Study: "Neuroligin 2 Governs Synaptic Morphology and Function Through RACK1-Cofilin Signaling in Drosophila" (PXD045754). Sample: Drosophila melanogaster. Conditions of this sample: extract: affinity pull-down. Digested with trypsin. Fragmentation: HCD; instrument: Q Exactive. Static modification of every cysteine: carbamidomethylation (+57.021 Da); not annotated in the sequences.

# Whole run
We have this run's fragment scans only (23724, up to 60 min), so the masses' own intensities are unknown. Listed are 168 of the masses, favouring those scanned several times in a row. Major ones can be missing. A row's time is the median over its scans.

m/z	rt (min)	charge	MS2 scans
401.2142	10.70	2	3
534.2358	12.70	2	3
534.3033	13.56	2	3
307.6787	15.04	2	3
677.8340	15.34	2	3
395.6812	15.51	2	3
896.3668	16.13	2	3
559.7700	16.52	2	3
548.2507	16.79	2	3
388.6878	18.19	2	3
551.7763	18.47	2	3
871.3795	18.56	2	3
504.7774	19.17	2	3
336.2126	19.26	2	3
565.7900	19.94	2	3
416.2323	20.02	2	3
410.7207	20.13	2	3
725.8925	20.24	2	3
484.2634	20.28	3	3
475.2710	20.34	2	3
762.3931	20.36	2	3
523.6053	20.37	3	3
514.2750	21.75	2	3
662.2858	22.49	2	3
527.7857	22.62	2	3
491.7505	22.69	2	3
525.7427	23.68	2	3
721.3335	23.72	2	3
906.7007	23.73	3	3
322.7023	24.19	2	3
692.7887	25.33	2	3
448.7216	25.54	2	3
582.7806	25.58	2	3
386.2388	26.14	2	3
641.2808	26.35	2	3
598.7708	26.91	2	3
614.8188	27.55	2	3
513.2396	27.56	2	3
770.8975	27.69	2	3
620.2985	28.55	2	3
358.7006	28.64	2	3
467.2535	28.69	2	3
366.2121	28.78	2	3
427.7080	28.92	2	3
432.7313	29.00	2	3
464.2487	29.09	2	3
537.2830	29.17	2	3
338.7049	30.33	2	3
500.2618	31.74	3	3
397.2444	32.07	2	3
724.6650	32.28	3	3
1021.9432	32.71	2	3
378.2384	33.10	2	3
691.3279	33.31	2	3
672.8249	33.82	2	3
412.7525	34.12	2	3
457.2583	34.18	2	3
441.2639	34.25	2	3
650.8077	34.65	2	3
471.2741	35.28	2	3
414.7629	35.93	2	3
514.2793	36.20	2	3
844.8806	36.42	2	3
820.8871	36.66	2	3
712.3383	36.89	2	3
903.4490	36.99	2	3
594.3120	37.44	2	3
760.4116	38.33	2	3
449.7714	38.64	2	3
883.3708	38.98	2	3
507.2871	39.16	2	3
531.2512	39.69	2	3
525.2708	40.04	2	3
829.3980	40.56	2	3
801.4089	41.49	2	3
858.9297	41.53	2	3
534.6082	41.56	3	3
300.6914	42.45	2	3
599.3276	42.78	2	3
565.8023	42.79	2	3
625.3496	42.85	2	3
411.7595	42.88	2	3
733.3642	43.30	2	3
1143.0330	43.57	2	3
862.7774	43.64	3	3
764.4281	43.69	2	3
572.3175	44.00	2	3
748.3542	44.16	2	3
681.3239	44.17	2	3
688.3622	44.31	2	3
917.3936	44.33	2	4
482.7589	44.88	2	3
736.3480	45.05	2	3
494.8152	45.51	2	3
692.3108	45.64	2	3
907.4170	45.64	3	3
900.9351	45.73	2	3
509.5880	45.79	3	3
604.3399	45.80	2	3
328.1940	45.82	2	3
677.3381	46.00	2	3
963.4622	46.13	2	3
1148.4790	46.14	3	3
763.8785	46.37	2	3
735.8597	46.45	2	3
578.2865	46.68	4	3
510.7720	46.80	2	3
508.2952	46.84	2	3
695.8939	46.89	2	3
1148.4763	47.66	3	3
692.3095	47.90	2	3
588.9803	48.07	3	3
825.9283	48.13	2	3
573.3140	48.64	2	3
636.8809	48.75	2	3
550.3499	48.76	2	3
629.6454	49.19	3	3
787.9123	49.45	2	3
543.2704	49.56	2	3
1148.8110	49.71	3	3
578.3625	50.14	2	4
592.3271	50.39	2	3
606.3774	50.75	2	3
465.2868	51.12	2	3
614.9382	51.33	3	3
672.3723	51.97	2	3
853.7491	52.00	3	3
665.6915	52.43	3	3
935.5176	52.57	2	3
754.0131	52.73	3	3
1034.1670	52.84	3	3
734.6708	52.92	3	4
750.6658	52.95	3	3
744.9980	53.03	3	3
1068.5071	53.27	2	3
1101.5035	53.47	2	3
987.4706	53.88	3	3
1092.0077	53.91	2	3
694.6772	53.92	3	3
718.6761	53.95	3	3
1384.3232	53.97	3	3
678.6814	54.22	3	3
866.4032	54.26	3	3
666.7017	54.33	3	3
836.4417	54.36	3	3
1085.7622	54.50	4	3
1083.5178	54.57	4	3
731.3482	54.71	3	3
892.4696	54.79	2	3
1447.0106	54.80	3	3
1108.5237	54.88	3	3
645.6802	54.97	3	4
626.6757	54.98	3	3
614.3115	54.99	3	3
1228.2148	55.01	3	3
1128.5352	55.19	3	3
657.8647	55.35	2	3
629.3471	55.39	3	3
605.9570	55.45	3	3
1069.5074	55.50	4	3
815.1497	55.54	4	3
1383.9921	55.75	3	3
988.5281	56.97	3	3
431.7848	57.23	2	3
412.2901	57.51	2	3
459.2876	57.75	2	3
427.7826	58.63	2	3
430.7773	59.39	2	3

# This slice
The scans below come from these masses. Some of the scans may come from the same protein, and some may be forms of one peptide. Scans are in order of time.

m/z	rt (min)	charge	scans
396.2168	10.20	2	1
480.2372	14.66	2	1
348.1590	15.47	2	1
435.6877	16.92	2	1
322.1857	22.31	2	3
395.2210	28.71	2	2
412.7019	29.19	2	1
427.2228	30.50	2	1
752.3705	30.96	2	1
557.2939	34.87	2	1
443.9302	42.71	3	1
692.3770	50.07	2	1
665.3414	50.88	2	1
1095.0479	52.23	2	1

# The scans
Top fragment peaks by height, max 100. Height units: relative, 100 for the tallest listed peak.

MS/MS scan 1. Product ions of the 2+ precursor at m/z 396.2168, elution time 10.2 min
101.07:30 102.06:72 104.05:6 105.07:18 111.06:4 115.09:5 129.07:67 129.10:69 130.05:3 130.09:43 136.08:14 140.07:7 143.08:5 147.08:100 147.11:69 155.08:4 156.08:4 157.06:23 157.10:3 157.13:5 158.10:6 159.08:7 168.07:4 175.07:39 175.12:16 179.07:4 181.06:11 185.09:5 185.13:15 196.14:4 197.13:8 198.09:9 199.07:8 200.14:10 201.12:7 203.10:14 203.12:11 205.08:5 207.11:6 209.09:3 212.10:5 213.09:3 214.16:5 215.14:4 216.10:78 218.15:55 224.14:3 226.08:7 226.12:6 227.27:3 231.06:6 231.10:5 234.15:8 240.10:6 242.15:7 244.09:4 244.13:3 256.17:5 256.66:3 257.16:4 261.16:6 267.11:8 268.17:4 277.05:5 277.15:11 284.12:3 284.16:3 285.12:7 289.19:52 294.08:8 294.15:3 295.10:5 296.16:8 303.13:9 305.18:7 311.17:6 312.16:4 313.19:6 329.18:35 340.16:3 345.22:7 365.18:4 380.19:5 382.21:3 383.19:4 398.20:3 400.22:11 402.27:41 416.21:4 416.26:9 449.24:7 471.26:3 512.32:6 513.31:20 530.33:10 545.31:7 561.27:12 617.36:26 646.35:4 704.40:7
Annotation: a2 147.08, y1 147.11, y1-H2O 129.10, y2 218.15, y3 289.19, y1-NH3 130.09, y4 402.27, b2 175.07, int(SQL) 329.18, Imm-Q 101.07, y6 617.36, b2-H2O 157.06, y5-NH3 513.31, int(SQLA) 400.22, y2-H2O 200.14, y5 530.33, int(SSQ) 303.13, y2-NH3 201.12, y7 704.40, int(SSQ-H2O) 285.12, int(SQL-H2O) 311.17, int(QLA) 313.19, int(LAA) 256.17, b3-H2O 244.09
Likeliest peptide: SSSQLAAK (very strong, 99%)
Source protein: Fatty acyl-CoA reductase (Sgp, Q9VLJ7)

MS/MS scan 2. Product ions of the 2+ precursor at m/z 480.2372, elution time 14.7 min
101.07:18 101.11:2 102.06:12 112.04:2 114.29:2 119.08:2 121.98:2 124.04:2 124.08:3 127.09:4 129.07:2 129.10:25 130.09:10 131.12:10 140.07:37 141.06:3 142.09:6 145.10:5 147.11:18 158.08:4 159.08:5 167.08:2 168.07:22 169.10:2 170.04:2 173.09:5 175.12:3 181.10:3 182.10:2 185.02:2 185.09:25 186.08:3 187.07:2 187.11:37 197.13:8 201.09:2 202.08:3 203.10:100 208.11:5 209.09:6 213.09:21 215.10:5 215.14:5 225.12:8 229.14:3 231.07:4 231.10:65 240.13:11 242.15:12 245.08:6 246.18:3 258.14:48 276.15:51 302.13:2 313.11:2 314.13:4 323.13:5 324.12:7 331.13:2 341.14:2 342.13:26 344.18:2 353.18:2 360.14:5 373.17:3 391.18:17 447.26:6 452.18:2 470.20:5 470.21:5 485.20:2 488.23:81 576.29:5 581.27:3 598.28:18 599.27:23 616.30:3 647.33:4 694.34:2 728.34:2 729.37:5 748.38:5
Annotation: a2 203.10, y4 488.23, b2 231.10, y2 276.15, y2-H2O 258.14, int(PDE) 342.13, y1-H2O 129.10, y5-NH3 599.27, b2-H2O 213.09, y5-H2O 598.28, y1 147.11, Imm-Q 101.07, y3 391.18, Imm-E 102.06, int(IQ) 242.15, y1-NH3 130.09, int(PDE-H2O) 324.12, int(DE) 245.08, y6 729.37, y3-H2O 373.17, y5 616.30, int(QPD) 341.14, b3 344.18, Imm-K 101.11
Likeliest peptide: TEIQPDEK (very strong, 99%)
Source protein: ATP synthase subunit gamma, mitochondrial (ATPsyngamma, O01666)

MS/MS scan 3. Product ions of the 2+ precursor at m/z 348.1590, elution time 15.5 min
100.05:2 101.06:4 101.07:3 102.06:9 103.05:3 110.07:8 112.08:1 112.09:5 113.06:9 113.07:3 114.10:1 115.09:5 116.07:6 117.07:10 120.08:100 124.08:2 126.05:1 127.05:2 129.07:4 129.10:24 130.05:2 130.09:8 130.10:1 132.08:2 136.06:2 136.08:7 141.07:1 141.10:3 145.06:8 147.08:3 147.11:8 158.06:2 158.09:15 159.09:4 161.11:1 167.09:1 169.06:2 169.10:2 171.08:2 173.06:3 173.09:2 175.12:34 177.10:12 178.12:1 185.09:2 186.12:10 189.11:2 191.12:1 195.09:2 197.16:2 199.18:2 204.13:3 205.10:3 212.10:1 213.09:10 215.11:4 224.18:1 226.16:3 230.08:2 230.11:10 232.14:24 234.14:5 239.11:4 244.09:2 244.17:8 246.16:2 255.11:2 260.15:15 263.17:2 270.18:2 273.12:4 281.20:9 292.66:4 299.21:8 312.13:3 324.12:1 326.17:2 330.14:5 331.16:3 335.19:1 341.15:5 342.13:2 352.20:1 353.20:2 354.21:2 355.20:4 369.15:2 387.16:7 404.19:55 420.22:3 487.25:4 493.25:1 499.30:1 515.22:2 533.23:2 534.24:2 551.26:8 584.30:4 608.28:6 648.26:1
Annotation: Imm-F 120.08, y4 404.19, y1 175.12, y1-NH3 158.09, int(GF-CO) 177.10, a2 117.07, y5 551.26, b2 145.06, y4-NH3 387.16, y6 608.28, Imm-R-NH3 112.09, y3-NH3 330.14, y2-NH3 273.12, int(GF) 205.10, int(GD) 173.06, y5-NH3 534.24, b2-H2O 127.05, int(GGD) 230.08
Likeliest peptide: SGFGGDR (strong, 85%)
Source protein: Eukaryotic translation initiation factor 4H (eIF4H1, X2JC79)

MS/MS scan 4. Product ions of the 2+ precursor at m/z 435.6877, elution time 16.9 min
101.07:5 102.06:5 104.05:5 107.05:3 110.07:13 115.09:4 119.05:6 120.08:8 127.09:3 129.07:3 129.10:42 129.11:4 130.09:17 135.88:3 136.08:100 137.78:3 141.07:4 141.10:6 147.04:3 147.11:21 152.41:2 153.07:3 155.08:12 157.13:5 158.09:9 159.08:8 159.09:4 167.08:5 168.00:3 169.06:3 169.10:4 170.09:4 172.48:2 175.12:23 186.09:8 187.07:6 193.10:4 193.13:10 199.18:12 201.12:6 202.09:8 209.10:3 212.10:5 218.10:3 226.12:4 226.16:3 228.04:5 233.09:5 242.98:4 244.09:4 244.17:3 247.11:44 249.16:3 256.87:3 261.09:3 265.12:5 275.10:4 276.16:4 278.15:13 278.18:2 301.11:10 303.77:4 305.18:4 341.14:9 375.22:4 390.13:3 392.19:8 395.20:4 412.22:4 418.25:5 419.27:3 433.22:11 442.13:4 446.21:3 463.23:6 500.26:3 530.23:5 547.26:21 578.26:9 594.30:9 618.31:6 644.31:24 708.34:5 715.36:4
Annotation: Imm-Y 136.08, y1-H2O 129.10, y1 147.11, y1-NH3 130.09, y2 278.15, int(DAN) 301.11, y5 578.26, y3 392.19, y4 463.23, Imm-M 104.05, a2 265.12, a1 102.06, b2-H2O 275.10, b3-H2O 390.13, y4-NH3 446.21
Likeliest peptide: EYDANMK (strong, 90%)
Source protein: Muscle-specific protein 300 kDa (Msp300, M9MRD1)

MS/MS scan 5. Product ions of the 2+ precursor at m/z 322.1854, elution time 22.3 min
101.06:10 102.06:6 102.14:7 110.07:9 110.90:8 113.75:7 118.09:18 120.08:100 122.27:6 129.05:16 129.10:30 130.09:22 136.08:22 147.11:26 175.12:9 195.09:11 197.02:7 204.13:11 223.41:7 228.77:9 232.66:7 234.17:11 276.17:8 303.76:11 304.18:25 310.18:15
Annotation: no ion series assigned
Likeliest peptide: no peptide assigned

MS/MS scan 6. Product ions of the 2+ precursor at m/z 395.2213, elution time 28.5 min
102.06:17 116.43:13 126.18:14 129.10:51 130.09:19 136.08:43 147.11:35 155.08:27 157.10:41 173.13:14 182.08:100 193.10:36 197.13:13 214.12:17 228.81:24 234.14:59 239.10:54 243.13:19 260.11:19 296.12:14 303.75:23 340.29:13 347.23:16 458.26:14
Annotation: y2 234.14, y1-H2O 129.10, y1 147.11, y1-NH3 130.09, b2 243.13, a1 102.06, y3 347.23
Likeliest peptide: EIEALSK (weak, 55%)
Source protein: Muscle-specific protein 300 kDa (Msp300, M9MRD1), if the peptide is right

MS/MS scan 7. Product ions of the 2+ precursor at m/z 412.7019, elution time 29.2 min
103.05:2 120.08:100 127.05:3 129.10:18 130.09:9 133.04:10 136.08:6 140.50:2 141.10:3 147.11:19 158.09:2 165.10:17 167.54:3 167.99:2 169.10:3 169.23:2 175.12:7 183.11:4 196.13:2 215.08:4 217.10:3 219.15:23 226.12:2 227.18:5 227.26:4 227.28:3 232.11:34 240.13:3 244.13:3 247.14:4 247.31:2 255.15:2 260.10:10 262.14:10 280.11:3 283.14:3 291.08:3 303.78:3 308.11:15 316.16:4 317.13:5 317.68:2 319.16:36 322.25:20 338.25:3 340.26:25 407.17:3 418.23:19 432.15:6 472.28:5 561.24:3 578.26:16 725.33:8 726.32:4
Annotation: Imm-F 120.08, y3 319.16, int(CV-CO) 232.11, a2 219.15, y1 147.11, y4 418.23, y1-H2O 129.10, y5 578.26, int(FC) 308.11, Imm-C(cam) 133.04, int(CV) 260.10, y2 262.14, y1-NH3 130.09, y6 725.33, int(CVGD) 432.15, int(CVG) 317.13, b2 247.14, y5-NH3 561.24, y2-H2O 244.13, int(FC-CO) 280.11, b3 407.17
Likeliest peptide: VFCVGDK (very strong, 99%)
Source protein: ATP synthase subunit gamma, mitochondrial (ATPsyngamma, O01666)

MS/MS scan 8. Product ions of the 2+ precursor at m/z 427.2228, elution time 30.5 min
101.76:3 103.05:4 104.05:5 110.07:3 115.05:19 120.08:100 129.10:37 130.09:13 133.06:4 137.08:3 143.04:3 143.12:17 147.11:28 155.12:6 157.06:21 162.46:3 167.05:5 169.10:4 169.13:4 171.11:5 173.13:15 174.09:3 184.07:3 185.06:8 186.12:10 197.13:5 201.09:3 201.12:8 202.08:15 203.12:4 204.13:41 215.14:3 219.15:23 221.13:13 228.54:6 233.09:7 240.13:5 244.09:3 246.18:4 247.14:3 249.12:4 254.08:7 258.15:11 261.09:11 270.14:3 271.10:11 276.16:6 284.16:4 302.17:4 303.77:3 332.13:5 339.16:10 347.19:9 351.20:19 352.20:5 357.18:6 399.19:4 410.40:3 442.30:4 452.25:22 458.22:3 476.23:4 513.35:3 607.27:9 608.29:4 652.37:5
Annotation: Imm-F 120.08, y2 204.13, y1-H2O 129.10, y1 147.11, y4 452.25, y3 351.20, b2 202.08, int(SI-CO) 173.13, int(TF-CO) 221.13, y1-NH3 130.09, b3-H2O 271.10, y2-H2O 186.12, b2-NH3 185.06, int(SI) 201.12, y6 652.37, int(SIT) 302.17, int(SIT-H2O) 284.16, int(TF) 249.12, a2 174.09, b2-H2O 184.07
Likeliest peptide: SNSITFGK (very strong, 98%)
Source protein: Fatty acyl-CoA reductase (Sgp, Q9VLJ7)

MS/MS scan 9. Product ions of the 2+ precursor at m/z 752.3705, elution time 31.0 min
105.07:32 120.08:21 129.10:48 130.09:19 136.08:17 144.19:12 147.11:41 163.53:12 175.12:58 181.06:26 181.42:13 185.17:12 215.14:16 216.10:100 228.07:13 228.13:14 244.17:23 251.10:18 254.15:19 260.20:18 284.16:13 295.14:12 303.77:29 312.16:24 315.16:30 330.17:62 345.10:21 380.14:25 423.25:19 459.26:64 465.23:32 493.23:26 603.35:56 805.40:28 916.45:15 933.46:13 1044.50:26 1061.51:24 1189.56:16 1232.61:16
Annotation: b2 216.10, y1 175.12, y5 603.35, b3 315.16, y7 805.40, y9-NH3 1044.50, y9 1061.51, y10 1189.56, y8-NH3 916.45, y8 933.46
Likeliest peptide: SQVQQQSDSLIDR (very strong, 99%)
Source protein: Muscle-specific protein 300 kDa (Msp300, M9MRD1)

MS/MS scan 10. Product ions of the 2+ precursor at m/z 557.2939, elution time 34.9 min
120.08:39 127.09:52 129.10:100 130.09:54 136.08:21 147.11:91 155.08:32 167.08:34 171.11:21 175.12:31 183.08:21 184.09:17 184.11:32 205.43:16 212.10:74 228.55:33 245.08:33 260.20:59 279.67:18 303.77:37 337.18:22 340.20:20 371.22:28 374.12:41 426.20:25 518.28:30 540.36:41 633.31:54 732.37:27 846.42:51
Annotation: y1-H2O 129.10, y1 147.11, y2 260.20, y5 633.31, y1-NH3 130.09, y7 846.42, int(DEE) 374.12, y4 518.28, y3-H2O 371.22, y6 732.37, int(PNVD) 426.20, b2 171.11
Likeliest peptide: IGPNVDEEIK (very strong, 99%)
Source protein: RE31492p (vari, Q8SXI6)

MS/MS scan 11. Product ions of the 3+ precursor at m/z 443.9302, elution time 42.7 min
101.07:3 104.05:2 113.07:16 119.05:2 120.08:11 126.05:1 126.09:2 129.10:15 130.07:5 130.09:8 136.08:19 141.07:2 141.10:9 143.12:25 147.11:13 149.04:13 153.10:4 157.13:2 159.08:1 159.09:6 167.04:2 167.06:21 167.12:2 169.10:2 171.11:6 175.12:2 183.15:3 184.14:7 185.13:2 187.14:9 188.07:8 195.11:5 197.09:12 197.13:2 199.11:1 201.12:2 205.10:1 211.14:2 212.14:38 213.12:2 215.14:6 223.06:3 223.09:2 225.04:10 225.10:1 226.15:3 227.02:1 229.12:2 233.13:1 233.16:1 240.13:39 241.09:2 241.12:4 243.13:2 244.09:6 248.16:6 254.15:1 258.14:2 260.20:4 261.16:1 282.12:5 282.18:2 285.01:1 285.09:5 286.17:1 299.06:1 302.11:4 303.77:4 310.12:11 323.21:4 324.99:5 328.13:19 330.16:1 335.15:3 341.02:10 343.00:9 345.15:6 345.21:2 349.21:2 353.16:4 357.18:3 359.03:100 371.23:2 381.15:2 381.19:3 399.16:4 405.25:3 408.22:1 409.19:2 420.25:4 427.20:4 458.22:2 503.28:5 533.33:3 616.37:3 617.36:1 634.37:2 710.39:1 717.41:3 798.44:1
Annotation: Imm-Y 136.08, y1-H2O 129.10, y1 147.11, y1-NH3 130.09, y2 248.16, y4 420.25, b3 323.21, b3-H2O(2+) 153.10, b2 226.15, y6-H2O 616.37, y6 634.37, y3 349.21
Likeliest peptide: KPPPIYTLATTK (strong, 90%)
Source protein: Fatty acyl-CoA reductase (Sgp, Q9VLJ7)

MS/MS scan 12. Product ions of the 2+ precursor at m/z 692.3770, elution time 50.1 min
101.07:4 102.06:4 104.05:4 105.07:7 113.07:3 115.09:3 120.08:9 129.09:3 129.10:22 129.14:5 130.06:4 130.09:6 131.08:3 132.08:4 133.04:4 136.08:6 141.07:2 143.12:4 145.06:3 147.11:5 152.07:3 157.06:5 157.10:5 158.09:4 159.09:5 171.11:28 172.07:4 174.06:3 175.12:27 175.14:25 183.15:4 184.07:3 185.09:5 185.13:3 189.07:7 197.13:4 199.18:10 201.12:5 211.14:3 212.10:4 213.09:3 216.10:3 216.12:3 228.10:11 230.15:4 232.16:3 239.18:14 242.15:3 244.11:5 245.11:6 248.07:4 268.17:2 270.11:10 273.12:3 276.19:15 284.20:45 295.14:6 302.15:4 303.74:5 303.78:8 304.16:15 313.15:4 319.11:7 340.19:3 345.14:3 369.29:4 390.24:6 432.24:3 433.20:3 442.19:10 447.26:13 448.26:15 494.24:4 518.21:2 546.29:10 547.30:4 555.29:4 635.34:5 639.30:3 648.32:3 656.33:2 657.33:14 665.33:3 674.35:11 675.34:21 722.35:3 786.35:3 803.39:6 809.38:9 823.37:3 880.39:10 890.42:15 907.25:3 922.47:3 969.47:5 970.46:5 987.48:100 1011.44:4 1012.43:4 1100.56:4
Annotation: y8 987.48, b3 284.20, b2 171.11, y1 175.12, y5 675.34, y2 304.16, y7 890.42, y5-H2O 657.33, int(PSQE) 442.19, y4 546.29, y6 803.39, int(PSQ-H2O) 295.14, int(PS) 185.09, int(PS-CO) 157.10, y8-H2O 969.47, Imm-E 102.06, a2 143.12, y9 1100.56, Imm-Q 101.07, y8(2+) 494.24, int(IP-CO) 183.15, y1-NH3 158.09, int(PSQ) 313.15, int(SQE) 345.14, int(IP) 211.14, y3 433.20
Likeliest peptide: IGLIPSQELEER (very strong, 99%)
Source protein: RE31492p (vari, Q8SXI6)

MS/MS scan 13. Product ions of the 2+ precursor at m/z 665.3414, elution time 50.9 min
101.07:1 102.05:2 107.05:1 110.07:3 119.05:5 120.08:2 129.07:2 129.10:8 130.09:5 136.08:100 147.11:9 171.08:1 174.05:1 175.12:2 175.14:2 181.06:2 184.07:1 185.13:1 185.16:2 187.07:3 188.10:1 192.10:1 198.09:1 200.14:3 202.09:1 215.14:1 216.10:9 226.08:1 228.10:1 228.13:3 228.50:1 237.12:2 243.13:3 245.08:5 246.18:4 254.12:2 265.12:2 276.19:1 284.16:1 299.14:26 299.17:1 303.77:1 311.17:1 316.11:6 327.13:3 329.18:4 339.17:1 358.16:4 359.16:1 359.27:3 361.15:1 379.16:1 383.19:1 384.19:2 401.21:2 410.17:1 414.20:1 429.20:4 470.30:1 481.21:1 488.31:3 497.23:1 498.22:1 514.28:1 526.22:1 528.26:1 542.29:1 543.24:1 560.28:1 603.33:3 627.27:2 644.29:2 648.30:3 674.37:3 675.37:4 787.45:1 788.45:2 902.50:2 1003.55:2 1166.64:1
Annotation: Imm-Y 136.08, a2 299.14, y1 147.11, int(TN) 216.10, y1-H2O 129.10, int(ADE) 316.11, y1-NH3 130.09, int(DE) 245.08, int(DEL) 358.16, int(TNL) 329.18, int(LADE) 429.20, y6 isotope 675.37, y2 246.18, int(AD) 187.07, int(NL-CO) 200.14, b2 327.13, y3 359.27, y6 674.37, y5 603.33, y4 488.31, int(EL) 243.13, int(NL) 228.13, y7 isotope 788.45, int(YT-CO) 237.12, Imm-E 102.05, int(YT) 265.12, y4-H2O 470.30, int(YTN) 379.16, int(LA) 185.13, int(TN-H2O) 198.09, y7 787.45, int(TN-CO) 188.10, b3-H2O 410.17, int(YTN-H2O) 361.15, int(TNL-H2O) 311.17, int(NLA) 299.17, int(EL-CO) 215.14, int(NLAD) 414.20
Likeliest peptide: YYTNLADELVK with an M+1 precursor (strong, 90%)
Source protein: Pyruvate carboxylase (Pcb, Q0E9E2)

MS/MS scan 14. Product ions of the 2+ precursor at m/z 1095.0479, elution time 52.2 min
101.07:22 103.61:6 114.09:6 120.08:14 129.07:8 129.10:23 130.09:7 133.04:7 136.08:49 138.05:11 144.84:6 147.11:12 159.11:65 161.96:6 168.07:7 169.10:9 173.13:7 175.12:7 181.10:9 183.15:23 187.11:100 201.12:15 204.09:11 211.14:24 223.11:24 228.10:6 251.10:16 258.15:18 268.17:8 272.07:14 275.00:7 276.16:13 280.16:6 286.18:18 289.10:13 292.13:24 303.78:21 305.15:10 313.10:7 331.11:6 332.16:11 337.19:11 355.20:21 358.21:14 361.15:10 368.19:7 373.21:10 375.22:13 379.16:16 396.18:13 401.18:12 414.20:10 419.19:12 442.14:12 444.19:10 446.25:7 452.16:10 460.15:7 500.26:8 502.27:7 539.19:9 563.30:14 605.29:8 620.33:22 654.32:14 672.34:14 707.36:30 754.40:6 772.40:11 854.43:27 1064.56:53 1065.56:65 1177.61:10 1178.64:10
Annotation: b2 187.11, y10 isotope 1065.56, a2 159.11, y10 1064.56, Imm-Y 136.08, y7 707.36, y8 854.43, int(LP) 211.14, int(YQ) 292.13, int(SY-CO) 223.11, int(LP-CO) 183.15, y1-H2O 129.10, Imm-Q 101.07, y6 620.33, b4-H2O 355.20, b3 286.18, y2-H2O 258.15, int(SYQ) 379.16, int(SY) 251.10, int(TV) 201.12, y5 563.30, Imm-F 120.08, int(PIF) 358.21, y3 375.22, int(QC) 289.10, y2 276.16, y1 147.11, b4 373.21, int(YQC) 452.16, int(SYQ-H2O) 361.15, int(SYQC) 539.19, b2-H2O 169.10, b3-H2O 268.17, y1-NH3 130.09, int(PIFSG) 502.27, Imm-C(cam) 133.04, int(TV-CO) 173.13
Likeliest peptide: SVVSYQCSTLPIFSGSTVEK (very strong, 99%)
Source protein: ATP synthase subunit gamma, mitochondrial (ATPsyngamma, O01666)

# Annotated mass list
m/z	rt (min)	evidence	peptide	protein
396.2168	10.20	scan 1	SSSQLAAK	Sgp
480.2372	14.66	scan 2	TEIQPDEK	ATPsyngamma
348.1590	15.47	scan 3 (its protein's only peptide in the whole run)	SGFGGDR	eIF4H1 (rests on one peptide)
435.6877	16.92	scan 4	EYDANMK	Msp300
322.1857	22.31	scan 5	unknown	-
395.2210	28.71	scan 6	EIEALSK (uncertain)	Msp300, if the peptide is right
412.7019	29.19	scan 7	VFCVGDK	ATPsyngamma
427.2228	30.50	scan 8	SNSITFGK	Sgp
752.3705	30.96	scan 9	SQVQQQSDSLIDR	Msp300
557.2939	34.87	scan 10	IGPNVDEEIK	vari
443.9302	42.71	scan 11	KPPPIYTLATTK	Sgp
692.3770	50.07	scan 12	IGLIPSQELEER	vari
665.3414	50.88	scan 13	YYTNLADELVK with an M+1 precursor	Pcb
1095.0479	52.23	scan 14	SVVSYQCSTLPIFSGSTVEK	ATPsyngamma

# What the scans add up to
- Scans 1, 8 and 11: 3 peptides of Fatty acyl-CoA reductase (Sgp, Q9VLJ7). These scans cover residues 302-329 of its 523 residues.
- Scans 2, 7 and 14: 3 peptides of ATP synthase subunit gamma, mitochondrial (ATPsyngamma, O01666). These scans cover residues 81-88, 129-135 and 191-210 of its 297 residues.
- Scans 4 and 9: 2 peptides of Muscle-specific protein 300 kDa (Msp300, M9MRD1). These scans cover residues 5359-5365 and 11474-11486 of its 12345 residues. Scan 6 may belong here too.
- Scans 10 and 12: 2 peptides of RE31492p (vari, Q8SXI6). These scans cover residues 250-259 and 340-351 of its 636 residues.